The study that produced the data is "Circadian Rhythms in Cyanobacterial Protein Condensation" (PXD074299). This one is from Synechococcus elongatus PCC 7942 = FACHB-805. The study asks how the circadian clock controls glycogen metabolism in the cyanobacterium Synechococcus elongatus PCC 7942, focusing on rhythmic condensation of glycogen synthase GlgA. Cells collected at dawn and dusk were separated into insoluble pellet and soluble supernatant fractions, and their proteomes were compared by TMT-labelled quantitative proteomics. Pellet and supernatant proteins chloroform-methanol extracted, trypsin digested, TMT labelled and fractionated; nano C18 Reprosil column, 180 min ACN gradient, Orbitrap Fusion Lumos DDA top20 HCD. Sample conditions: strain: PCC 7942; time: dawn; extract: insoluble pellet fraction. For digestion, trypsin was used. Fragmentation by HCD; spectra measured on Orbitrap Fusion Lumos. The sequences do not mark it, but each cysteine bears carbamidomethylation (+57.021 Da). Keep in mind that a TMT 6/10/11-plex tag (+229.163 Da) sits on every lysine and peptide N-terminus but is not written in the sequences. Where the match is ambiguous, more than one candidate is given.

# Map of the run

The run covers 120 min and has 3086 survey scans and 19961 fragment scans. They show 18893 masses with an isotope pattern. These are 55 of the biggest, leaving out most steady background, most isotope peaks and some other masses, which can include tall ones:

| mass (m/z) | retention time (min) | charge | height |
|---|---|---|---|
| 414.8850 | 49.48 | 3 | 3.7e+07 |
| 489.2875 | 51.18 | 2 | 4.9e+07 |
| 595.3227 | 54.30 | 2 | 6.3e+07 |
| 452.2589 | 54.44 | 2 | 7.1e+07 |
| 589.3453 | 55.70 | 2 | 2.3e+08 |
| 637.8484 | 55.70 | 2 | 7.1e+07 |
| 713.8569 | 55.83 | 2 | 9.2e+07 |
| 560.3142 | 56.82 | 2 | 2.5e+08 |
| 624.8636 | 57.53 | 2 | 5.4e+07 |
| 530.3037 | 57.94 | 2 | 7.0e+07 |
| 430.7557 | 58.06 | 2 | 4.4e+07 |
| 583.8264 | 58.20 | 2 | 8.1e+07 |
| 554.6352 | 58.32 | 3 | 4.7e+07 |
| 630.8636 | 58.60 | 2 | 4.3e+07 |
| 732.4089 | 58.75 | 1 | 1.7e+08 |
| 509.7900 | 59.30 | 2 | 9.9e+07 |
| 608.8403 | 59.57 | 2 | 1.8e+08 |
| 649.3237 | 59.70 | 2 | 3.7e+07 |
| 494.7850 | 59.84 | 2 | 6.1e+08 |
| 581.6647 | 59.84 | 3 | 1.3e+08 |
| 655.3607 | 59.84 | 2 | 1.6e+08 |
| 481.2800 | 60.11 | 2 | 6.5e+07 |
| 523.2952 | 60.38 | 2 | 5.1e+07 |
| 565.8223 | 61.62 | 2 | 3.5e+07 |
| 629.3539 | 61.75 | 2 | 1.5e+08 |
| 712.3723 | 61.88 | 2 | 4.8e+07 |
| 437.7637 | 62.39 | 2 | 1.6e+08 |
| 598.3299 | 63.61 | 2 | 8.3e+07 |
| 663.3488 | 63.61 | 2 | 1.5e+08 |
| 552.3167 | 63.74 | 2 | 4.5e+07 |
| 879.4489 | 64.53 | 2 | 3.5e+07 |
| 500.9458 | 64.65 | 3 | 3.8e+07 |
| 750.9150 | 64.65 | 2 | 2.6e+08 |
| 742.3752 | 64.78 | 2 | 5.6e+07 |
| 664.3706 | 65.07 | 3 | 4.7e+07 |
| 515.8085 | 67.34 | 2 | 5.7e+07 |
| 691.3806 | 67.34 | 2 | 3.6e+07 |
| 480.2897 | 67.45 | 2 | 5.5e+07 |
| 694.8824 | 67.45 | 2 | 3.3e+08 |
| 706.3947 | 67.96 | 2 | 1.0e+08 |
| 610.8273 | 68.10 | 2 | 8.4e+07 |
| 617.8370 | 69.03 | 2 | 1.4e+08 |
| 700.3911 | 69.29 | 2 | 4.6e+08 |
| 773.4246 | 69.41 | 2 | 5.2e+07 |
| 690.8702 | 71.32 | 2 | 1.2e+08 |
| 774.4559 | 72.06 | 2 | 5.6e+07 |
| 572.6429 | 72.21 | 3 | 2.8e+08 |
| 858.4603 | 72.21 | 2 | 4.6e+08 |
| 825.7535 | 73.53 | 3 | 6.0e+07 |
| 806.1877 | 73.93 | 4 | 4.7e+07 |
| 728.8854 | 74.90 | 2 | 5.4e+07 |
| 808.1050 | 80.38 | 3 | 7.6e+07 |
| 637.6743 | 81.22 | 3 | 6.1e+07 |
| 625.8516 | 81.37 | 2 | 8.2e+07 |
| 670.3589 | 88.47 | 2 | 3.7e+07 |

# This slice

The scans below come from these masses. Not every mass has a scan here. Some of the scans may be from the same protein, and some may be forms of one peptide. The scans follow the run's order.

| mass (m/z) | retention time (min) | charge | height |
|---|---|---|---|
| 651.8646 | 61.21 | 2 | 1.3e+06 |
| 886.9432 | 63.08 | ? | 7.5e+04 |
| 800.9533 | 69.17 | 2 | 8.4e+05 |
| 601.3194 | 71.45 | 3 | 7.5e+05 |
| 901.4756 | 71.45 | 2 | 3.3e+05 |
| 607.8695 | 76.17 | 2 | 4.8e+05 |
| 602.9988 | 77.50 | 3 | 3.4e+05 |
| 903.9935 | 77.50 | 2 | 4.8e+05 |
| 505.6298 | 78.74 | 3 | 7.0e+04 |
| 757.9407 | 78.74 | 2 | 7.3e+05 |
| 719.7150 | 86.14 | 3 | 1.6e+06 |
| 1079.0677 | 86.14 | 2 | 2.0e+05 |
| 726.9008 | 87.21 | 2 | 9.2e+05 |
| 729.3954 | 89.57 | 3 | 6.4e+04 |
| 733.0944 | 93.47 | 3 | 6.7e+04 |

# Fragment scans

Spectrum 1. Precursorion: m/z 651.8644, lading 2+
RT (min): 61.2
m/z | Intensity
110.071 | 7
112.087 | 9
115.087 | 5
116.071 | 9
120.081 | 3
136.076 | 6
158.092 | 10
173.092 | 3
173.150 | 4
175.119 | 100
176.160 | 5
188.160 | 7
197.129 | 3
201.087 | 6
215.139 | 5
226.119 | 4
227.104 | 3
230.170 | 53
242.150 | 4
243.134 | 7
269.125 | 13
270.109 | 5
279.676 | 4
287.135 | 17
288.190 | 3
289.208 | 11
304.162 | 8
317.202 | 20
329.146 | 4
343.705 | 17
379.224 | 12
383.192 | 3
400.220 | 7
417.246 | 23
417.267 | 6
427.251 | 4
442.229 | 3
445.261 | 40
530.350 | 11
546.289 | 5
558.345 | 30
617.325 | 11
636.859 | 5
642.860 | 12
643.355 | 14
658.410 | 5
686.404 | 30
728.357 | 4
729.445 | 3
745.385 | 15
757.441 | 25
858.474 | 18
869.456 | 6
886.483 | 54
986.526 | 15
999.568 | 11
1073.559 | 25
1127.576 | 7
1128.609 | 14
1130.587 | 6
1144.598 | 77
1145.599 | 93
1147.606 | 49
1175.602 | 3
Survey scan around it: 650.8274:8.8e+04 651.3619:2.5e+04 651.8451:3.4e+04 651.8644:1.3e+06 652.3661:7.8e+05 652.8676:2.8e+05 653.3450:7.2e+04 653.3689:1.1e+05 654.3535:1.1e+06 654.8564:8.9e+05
First choice: SQIQAEIER
Estimated probability: 99%
Source protein: MscS Mechanosensitive ion channel (Synpcc7942_0610, Q8VPU8)
Explained peaks:
Imm-R-NH3 112.09
y_1-NH3 158.09
AE-CO internal 173.09
y_1 175.12
AE internal 201.09
EI-CO internal 215.14
whole tag 230.17
QI internal 242.15
EI internal 243.13
y_2-NH3 287.14
a_1 289.21
y_2 304.16
b_1 317.20
QAE internal 329.15
y_3-NH3 400.22
y_3 417.25
a_2 417.27
b_2-H2O 427.25
IQAE internal 442.23
b_2 445.26
a_3 530.35
y_4 546.29
b_3 558.35
y_5 617.33
precursor-H2O++ 642.86
precursor-NH3++ 643.36
a_4 658.41
b_4 686.40
y_6-NH3 728.36
a_5 729.45
y_6 745.39
b_5 757.44
y_7 858.47
b_6-NH3 869.46
b_6 886.48
y_8 986.53
b_7 999.57
b_8 1128.61

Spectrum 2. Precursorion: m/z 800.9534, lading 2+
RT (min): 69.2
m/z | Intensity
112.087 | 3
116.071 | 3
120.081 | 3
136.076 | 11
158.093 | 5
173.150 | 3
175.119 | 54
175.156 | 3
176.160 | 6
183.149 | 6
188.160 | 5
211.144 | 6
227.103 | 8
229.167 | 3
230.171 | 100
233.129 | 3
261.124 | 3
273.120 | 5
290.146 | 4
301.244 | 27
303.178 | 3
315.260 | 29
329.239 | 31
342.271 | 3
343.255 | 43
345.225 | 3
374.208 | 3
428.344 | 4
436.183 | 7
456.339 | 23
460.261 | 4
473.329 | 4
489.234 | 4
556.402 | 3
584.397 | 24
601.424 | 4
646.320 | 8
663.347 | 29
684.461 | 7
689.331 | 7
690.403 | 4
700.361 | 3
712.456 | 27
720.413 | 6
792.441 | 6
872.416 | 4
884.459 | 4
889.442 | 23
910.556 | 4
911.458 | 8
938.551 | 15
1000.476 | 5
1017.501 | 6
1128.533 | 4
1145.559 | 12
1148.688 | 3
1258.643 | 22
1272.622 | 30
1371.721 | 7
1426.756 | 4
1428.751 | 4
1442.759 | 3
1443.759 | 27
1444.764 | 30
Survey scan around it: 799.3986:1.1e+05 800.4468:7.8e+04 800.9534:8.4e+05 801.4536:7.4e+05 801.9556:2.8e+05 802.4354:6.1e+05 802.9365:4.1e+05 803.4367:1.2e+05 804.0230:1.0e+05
First choice: IIQQPEPLYDR
Estimated probability: 90%
Source protein: 5-oxoprolinase (ATP-hydrolyzing) (Synpcc7942_2390, Q31KJ9)
Explained peaks:
Imm-R-NH3 112.09
Imm-Y 136.08
y_1-NH3 158.09
y_1 175.12
PL-CO internal 183.15
PL internal 211.14
PE internal 227.10
whole tag 230.17
y_2-NH3 273.12
y_2 290.15
a_1 315.26
b_1 343.26
PLY internal 374.21
a_2 428.34
y_3-NH3 436.18
b_2 456.34
PLYD internal 489.23
a_3 556.40
b_3 584.40
y_5-NH3 646.32
y_5 663.35
a_4 684.46
b_4 712.46
precursor-NH3++ 792.44
y_7-NH3 872.42
y_7 889.44
a_6 910.56
b_6 938.55
y_8-NH3 1000.48
y_8 1017.50
y_9-NH3 1128.53
y_9 1145.56
b_8 1148.69
y_10 1258.64

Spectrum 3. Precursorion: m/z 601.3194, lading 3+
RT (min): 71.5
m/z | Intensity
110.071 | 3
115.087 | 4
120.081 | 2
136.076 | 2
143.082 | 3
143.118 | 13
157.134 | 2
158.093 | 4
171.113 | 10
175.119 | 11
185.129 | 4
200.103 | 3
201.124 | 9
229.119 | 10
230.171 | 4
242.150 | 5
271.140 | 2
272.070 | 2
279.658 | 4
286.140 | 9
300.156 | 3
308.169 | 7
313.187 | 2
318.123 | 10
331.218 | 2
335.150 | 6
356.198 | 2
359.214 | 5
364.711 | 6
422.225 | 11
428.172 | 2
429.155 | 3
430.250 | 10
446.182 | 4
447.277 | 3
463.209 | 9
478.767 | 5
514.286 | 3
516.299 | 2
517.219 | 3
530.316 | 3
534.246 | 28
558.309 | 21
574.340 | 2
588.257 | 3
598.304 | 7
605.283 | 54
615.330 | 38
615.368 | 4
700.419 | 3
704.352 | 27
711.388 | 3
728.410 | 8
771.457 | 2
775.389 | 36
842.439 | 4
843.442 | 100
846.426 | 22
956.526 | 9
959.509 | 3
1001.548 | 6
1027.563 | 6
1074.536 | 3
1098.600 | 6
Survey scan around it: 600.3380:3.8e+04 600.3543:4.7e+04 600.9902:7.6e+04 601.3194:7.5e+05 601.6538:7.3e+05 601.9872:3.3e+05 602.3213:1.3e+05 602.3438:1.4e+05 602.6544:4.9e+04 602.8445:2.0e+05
First choice: EAQGLDLAAVAAQCR
Estimated probability: 99%
Source protein: Transcriptional regulator, XRE family (Synpcc7942_1056, Q31PD3)
Explained peaks:
AA-CO internal 115.09
AA internal 143.08
GL-CO internal 143.12
LA-CO internal 157.13
y_1-NH3 158.09
GL internal 171.11
y_1 175.12
LA internal 185.13
AQ internal 200.10
LD-CO internal 201.12
LD internal 229.12
whole tag 230.17
AAV internal 242.15
AAQ internal 271.14
GLD internal 286.14
DLA internal 300.16
AAVA internal 313.19
y_2-NH3 318.12
a_1 331.22
y_2 335.15
b_1 359.21
b_2 430.25
y_3-NH3 446.18
y_3 463.21
y_4-NH3 517.22
a_3 530.32
y_4 534.25
b_3 558.31
y_5-NH3 588.26
b_4-NH3 598.30
y_5 605.28
b_4 615.33
a_5 700.42
y_6 704.35
b_5-NH3 711.39
b_5 728.41
y_7 775.39
b_6 843.44
y_8 846.43
b_7 956.53
y_9 959.51
b_8 1027.56
y_10 1074.54
b_9 1098.60

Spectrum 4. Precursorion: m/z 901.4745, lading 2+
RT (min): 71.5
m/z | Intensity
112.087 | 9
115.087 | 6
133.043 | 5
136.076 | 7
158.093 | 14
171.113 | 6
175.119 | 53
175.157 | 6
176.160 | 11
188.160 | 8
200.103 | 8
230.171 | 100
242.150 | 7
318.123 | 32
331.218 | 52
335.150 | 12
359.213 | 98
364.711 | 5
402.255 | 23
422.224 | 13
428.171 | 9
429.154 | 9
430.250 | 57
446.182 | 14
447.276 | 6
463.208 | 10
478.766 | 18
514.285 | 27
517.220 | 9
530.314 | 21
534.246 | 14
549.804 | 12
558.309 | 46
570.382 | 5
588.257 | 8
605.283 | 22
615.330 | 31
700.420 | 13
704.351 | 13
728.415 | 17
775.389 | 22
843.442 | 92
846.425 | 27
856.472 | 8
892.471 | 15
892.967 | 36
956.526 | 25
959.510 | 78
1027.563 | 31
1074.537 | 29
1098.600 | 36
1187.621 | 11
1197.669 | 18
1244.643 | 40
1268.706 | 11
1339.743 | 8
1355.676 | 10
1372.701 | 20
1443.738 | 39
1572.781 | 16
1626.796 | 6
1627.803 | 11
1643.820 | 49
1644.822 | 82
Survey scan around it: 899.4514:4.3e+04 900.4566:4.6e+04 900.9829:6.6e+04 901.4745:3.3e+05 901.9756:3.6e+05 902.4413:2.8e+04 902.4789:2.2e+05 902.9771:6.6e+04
Same neutral mass as scan 3, in a different charge state and at about the same time. Shared peaks include scan 3's y_3, y_4, y_5, y_6, y_7, y_8, y_9 and y_10.
First choice: EAQGLDLAAVAAQCR
Estimated probability: 99%
Source protein: Transcriptional regulator, XRE family (Synpcc7942_1056, Q31PD3)
Explained peaks:
Imm-R-NH3 112.09
Imm-C(cam) 133.04
y_1-NH3 158.09
GL internal 171.11
y_1 175.12
AQ internal 200.10
whole tag 230.17
AAV internal 242.15
y_2-NH3 318.12
a_1 331.22
y_2 335.15
b_1 359.21
a_2 402.26
b_2 430.25
y_3-NH3 446.18
y_3 463.21
y_4-NH3 517.22
a_3 530.31
y_4 534.25
b_3 558.31
y_5-NH3 588.26
y_5 605.28
b_4 615.33
a_5 700.42
y_6 704.35
b_5 728.42
y_7 775.39
b_6 843.44
y_8 846.43
precursor-H2O++ 892.47
precursor-NH3++ 892.97
b_7 956.53
y_9 959.51
b_8 1027.56
y_10 1074.54
b_9 1098.60
y_11 1187.62
b_10 1197.67
y_12 1244.64
b_11 1268.71
b_12 1339.74
y_13-NH3 1355.68
y_13 1372.70
y_14 1443.74

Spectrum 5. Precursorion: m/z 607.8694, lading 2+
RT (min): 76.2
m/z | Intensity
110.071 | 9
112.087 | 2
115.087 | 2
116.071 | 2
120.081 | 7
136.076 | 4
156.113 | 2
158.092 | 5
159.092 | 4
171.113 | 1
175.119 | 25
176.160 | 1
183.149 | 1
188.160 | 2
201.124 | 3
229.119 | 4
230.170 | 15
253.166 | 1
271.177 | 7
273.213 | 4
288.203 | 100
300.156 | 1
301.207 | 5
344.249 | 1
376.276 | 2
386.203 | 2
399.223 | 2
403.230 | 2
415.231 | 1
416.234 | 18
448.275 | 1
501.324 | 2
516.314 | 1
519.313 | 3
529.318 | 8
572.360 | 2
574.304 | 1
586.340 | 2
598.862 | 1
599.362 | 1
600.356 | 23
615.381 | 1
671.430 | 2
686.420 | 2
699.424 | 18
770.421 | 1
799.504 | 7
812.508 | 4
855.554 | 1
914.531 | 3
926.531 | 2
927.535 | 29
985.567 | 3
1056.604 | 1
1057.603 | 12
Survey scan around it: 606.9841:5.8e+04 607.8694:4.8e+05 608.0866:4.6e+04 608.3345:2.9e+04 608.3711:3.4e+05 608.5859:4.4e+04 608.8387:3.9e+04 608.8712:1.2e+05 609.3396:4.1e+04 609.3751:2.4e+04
First choice: ADLAVIDLR
Estimated probability: 99%
Source protein: CARDB domain-containing protein (Synpcc7942_1445, Q31N94)
Explained peaks:
Imm-R-NH3 112.09
y_1-NH3 158.09
AV internal 171.11
y_1 175.12
DL-CO internal 201.12
DL internal 229.12
whole tag 230.17
y_2-NH3 271.18
a_1 273.21
y_2 288.20
DLA internal 300.16
b_1 301.21
y_3-NH3 386.20
DLAV internal 399.22
y_3 403.23
b_2 416.23
a_3 501.32
y_4 516.31
b_3 529.32
a_4 572.36
precursor-H2O++ 598.86
precursor-NH3++ 599.36
b_4 600.36
y_5 615.38
a_5 671.43
y_6 686.42
b_5 699.42
y_7 799.50
b_6 812.51
y_8 914.53
b_7 927.54

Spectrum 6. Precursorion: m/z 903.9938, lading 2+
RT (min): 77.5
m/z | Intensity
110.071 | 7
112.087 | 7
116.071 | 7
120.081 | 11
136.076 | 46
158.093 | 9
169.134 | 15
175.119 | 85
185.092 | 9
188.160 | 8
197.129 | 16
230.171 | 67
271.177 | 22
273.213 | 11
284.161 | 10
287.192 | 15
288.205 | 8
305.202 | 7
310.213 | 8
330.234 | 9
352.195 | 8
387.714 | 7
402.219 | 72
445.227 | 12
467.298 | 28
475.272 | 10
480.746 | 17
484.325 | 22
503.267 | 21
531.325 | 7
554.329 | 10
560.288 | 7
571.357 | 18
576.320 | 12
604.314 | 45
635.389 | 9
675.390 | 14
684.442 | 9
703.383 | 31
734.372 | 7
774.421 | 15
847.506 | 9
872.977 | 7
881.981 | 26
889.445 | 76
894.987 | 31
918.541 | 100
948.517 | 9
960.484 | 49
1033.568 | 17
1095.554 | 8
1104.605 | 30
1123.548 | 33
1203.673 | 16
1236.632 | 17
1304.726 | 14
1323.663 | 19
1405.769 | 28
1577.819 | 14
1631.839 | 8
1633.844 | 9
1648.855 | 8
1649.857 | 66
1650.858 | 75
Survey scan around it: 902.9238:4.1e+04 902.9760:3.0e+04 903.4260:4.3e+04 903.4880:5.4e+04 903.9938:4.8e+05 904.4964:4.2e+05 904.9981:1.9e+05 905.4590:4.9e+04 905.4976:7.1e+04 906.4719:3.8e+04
First choice: GDTTVADAYLSPVLR
Estimated probability: 99%
Source protein: 5-oxoprolinase (ATP-hydrolyzing) (Synpcc7942_2390, Q31KJ9)
Explained peaks:
Imm-R-NH3 112.09
Imm-Y 136.08
y_1-NH3 158.09
PV-CO internal 169.13
y_1 175.12
SP internal 185.09
PV internal 197.13
whole tag 230.17
y_2-NH3 271.18
SPV internal 284.16
b_1 287.19
y_2 288.21
PVL internal 310.21
b_2 402.22
y_4-NH3 467.30
a_3 475.27
y_4 484.33
b_3 503.27
y_5-NH3 554.33
y_5 571.36
a_4 576.32
b_4 604.31
a_5 675.39
y_6 684.44
b_5 703.38
b_6 774.42
y_7 847.51
b_7 889.45
precursor-H2O++ 894.99
y_8 918.54
b_8 960.48
y_9 1033.57
a_9 1095.55
y_10 1104.61
b_9 1123.55
y_11 1203.67
b_10 1236.63
y_12 1304.73
b_11 1323.66
y_13 1405.77

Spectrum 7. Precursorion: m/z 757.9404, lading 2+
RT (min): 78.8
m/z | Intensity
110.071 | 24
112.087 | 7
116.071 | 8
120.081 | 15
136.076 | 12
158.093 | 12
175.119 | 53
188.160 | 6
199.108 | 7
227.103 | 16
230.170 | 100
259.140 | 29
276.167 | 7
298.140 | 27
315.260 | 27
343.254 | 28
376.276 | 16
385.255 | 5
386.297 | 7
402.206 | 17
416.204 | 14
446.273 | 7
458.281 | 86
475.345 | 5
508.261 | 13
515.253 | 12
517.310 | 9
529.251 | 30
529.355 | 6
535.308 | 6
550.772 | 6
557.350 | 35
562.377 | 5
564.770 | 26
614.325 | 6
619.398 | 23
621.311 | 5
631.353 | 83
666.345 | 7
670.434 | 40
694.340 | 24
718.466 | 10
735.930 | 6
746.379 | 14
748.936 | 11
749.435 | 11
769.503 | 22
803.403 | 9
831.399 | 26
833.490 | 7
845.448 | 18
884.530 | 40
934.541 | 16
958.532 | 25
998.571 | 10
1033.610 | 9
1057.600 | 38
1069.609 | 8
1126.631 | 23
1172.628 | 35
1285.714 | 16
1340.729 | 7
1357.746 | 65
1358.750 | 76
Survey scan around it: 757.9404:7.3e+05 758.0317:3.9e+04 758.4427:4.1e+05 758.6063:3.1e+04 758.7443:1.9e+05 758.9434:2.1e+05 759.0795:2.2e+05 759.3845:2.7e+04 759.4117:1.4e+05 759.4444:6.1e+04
First choice: LDVLVN(deam)NAGITR
Estimated probability: 99%
Source protein: 3-oxoacyl-[acyl-carrier-protein] reductase (Synpcc7942_0684, Q31QF3)
Explained peaks:
Imm-R-NH3 112.09
y_1-NH3 158.09
y_1 175.12
whole tag 230.17
y_2-NH3 259.14
y_2 276.17
a_1 315.26
b_1 343.25
y_4 446.27
b_2 458.28
y_5 517.31
a_3 529.36
b_3 557.35
y_6-NH3 614.33
y_6 631.35
b_4 670.43
y_7 746.38
precursor-H2O++ 748.94
precursor-NH3++ 749.44
b_5 769.50
y_8 845.45
b_6 884.53
y_9 958.53
b_7 998.57
y_10 1057.60
b_8 1069.61
b_9 1126.63
y_11 1172.63

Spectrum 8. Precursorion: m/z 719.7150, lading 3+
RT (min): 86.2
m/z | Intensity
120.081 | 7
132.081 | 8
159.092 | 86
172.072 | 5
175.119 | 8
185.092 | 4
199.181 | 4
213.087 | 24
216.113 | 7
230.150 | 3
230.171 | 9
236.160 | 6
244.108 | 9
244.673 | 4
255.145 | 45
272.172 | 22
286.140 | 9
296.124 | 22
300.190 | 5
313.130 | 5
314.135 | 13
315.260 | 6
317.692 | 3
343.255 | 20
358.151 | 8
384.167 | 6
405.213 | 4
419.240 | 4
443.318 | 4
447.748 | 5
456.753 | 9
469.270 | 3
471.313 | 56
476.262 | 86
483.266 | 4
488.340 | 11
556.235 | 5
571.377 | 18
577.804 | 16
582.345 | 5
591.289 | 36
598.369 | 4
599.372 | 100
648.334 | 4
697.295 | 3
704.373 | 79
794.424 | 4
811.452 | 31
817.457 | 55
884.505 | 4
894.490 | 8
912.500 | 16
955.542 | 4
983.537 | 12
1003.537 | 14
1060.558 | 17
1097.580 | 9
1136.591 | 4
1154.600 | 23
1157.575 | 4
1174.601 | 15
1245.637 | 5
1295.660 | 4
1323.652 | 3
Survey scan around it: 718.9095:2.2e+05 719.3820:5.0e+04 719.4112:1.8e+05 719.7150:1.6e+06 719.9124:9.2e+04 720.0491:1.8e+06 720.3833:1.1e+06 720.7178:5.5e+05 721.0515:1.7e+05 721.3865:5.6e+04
First choice: LQQPDTANGWILDGFPR
Estimated probability: 99%
Source protein: Adenylate kinase (adk, Q31L26)
Explained peaks:
Imm-F 120.08
Imm-W 159.09
NG internal 172.07
y_1 175.12
PD-CO internal 185.09
PD internal 213.09
GW-CO internal 216.11
whole tag 230.17
GW internal 244.11
y_2-NH3 255.15
y_2 272.17
LDG internal 286.14
PDT-H2O internal 296.12
PDT internal 314.14
a_1 315.26
b_1 343.26
NGW internal 358.15
y_3 419.24
a_2 443.32
b_2 471.31
y_4 476.26
PDTANG internal 556.24
a_3 571.38
b_3-NH3 582.35
y_5 591.29
b_3 599.37
y_6 704.37
b_5-NH3 794.42
b_5 811.45
y_7 817.46
a_6 884.51
b_6-H2O 894.49
b_6 912.50
a_7 955.54
b_7 983.54
y_8 1003.54
y_9 1060.56
b_8 1097.58
b_9-H2O 1136.59
b_9 1154.60
y_10-NH3 1157.58
y_10 1174.60
y_11 1245.64
b_10-NH3 1323.65

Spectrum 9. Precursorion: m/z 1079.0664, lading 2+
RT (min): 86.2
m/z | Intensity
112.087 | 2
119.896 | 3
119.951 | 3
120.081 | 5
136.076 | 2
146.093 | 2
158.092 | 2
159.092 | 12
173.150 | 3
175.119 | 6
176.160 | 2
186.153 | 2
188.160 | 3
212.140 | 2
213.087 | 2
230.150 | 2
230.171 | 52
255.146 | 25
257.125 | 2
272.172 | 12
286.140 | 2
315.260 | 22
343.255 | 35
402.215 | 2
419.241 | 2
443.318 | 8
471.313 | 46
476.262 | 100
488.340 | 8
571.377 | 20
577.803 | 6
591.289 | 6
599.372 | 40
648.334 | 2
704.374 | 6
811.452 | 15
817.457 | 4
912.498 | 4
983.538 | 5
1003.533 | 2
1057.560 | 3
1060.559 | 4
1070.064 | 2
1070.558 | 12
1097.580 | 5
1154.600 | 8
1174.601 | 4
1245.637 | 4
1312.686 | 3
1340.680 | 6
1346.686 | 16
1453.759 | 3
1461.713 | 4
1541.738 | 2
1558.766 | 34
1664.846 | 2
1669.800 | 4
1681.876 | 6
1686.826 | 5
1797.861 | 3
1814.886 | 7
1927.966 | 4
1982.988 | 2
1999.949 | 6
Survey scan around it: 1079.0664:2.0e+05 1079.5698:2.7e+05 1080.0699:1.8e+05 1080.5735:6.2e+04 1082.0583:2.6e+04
The same neutral mass as scan 8, at another charge and at about the same time. Recurring here: scan 8's y_4, y_5, y_6, y_7, y_8, y_9, y_10 and y_11.
First choice: LQQPDTANGWILDGFPR
Estimated probability: 99%
Source protein: Adenylate kinase (adk, Q31L26)
Explained peaks:
Imm-R-NH3 112.09
Imm-F 120.08
y_1-NH3 158.09
Imm-W 159.09
y_1 175.12
PD internal 213.09
whole tag 230.17
y_2-NH3 255.15
QQ internal 257.13
y_2 272.17
LDG internal 286.14
a_1 315.26
b_1 343.26
y_3-NH3 402.22
y_3 419.24
a_2 443.32
b_2 471.31
y_4 476.26
a_3 571.38
y_5 591.29
b_3 599.37
y_6 704.37
b_5 811.45
y_7 817.46
b_6 912.50
b_7 983.54
y_8 1003.53
y_9 1060.56
precursor-H2O++ 1070.06
precursor-NH3++ 1070.56
b_8 1097.58
b_9 1154.60
y_10 1174.60
y_11 1245.64
a_10 1312.69
b_10 1340.68
y_12 1346.69
b_11 1453.76
y_13 1461.71
y_14-NH3 1541.74
y_14 1558.77
b_13-NH3 1664.85
y_15-NH3 1669.80
b_13 1681.88
y_15 1686.83
y_16-NH3 1797.86
y_16 1814.89

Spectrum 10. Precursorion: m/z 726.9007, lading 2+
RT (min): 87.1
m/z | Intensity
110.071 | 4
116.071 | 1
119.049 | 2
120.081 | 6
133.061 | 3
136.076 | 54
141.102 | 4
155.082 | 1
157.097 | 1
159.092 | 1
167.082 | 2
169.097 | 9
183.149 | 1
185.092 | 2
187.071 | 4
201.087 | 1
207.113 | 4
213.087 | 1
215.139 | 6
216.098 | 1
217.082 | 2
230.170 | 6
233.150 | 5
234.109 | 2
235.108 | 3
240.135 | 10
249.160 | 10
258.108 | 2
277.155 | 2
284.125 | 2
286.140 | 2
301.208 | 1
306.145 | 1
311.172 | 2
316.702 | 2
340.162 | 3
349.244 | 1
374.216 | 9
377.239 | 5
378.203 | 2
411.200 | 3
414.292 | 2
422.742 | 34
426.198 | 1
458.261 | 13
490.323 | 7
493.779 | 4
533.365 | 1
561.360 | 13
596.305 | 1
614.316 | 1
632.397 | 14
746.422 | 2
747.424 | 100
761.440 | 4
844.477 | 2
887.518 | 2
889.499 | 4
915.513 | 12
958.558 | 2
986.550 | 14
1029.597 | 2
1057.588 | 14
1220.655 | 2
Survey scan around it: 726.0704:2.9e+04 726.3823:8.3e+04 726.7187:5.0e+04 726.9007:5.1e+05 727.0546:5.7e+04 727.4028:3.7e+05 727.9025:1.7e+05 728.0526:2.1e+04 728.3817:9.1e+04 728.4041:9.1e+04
First choice: FLAADPAAAYIT
Estimated probability: 99%
Source protein: 3-oxoacyl-[acyl-carrier-protein] reductase (Synpcc7942_0684, Q31QF3)
Explained peaks:
Imm-F 120.08
Imm-Y 136.08
PA-CO internal 141.10
PA internal 169.10
DP-CO internal 185.09
AD internal 187.07
AY-CO internal 207.11
DP internal 213.09
y_2-H2O 215.14
whole tag 230.17
y_2 233.15
AY internal 235.11
PAA internal 240.14
YI-CO internal 249.16
AAD internal 258.11
YI internal 277.16
ADP internal 284.13
AAY internal 306.15
PAAA internal 311.17
a_1 349.24
b_1 377.24
y_3-H2O 378.20
b_2 490.32
a_3 533.37
b_3 561.36
b_4 632.40
b_5 747.42
b_6 844.48
a_7 887.52
b_7 915.51
a_8 958.56
b_8 986.55
a_9 1029.60
b_9 1057.59
b_10 1220.66

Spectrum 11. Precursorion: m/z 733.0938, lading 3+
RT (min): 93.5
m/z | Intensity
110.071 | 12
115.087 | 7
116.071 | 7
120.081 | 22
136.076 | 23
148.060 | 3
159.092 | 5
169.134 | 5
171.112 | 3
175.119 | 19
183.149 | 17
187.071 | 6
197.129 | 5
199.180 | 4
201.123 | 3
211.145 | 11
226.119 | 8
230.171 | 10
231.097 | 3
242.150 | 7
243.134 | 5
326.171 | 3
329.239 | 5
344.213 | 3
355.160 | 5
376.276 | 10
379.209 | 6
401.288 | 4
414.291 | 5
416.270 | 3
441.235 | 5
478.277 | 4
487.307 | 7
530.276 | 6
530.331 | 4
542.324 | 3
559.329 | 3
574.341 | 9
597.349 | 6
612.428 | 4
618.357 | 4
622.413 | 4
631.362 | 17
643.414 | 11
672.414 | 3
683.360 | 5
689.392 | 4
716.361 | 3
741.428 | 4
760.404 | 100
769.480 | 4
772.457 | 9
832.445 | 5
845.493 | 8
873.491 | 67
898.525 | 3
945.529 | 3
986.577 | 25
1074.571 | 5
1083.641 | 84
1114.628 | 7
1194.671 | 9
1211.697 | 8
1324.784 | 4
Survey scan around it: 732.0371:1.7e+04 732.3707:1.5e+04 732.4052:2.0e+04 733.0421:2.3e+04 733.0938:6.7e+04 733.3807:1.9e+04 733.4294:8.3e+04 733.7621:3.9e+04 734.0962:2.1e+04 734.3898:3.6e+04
First choice: VSASGEILQPLTELEIIR
Estimated probability: 99%
Source protein: 5-oxoprolinase (ATP-hydrolyzing) (Synpcc7942_2390, Q31KJ9)
Explained peaks:
y_1 175.12
PL-CO internal 183.15
GE internal 187.07
PL internal 211.15
QP internal 226.12
whole tag 230.17
TE internal 231.10
LQ internal 242.15
EI internal 243.13
b_1 329.24
y_3 401.29
b_2 416.27
PLTE internal 441.24
b_3 487.31
y_4 530.33
y_9++ 542.32
b_4 574.34
y_10-H2O++ 597.35
b_5 631.36
y_5 643.41
PLTELE internal 683.36
b_6 760.40
y_6 772.46
a_7 845.49
b_7 873.49
b_8 986.58
y_9 1083.64
b_9 1114.63

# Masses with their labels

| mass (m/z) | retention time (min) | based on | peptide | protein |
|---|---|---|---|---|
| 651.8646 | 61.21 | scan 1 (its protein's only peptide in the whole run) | SQIQAEIER | MscS Mechanosensitive ion channel (Q8VPU8) (rests on one peptide) |
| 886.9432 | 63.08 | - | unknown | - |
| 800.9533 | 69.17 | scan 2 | IIQQPEPLYDR | 5-oxoprolinase (ATP-hydrolyzing) (Q31KJ9) |
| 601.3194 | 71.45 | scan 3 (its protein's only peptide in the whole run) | EAQGLDLAAVAAQCR | Transcriptional regulator, XRE family (Q31PD3) (rests on one peptide) |
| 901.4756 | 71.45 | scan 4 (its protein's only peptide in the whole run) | EAQGLDLAAVAAQCR | Transcriptional regulator, XRE family (Q31PD3) (rests on one peptide) |
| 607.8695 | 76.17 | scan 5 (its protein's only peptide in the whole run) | ADLAVIDLR | CARDB domain-containing protein (Q31N94) (rests on one peptide) |
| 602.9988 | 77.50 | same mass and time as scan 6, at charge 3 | GDTTVADAYLSPVLR | 5-oxoprolinase (ATP-hydrolyzing) (Q31KJ9) |
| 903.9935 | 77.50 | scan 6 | GDTTVADAYLSPVLR | 5-oxoprolinase (ATP-hydrolyzing) (Q31KJ9) |
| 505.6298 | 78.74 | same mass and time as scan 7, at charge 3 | LDVLVN(deam)NAGITR | 3-oxoacyl-[acyl-carrier-protein] reductase (Q31QF3) |
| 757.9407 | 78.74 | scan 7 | LDVLVN(deam)NAGITR | 3-oxoacyl-[acyl-carrier-protein] reductase (Q31QF3) |
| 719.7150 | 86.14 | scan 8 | LQQPDTANGWILDGFPR | adk |
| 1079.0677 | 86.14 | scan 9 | LQQPDTANGWILDGFPR | adk |
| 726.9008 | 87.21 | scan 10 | FLAADPAAAYIT | 3-oxoacyl-[acyl-carrier-protein] reductase (Q31QF3) |
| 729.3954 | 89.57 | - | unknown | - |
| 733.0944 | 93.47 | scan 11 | VSASGEILQPLTELEIIR | 5-oxoprolinase (ATP-hydrolyzing) (Q31KJ9) |

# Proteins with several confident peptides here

- Scans 2, 6 and 11: 3 peptides of 5-oxoprolinase (ATP-hydrolyzing) (Synpcc7942_2390, Q31KJ9). These scans cover residues 130-140, 148-165 and 224-238 of its 1229 residues.
- Scans 7 and 10: 2 peptides of 3-oxoacyl-[acyl-carrier-protein] reductase (Synpcc7942_0684, Q31QF3). These scans cover residues 87-98 and 225-236 of its 249 residues.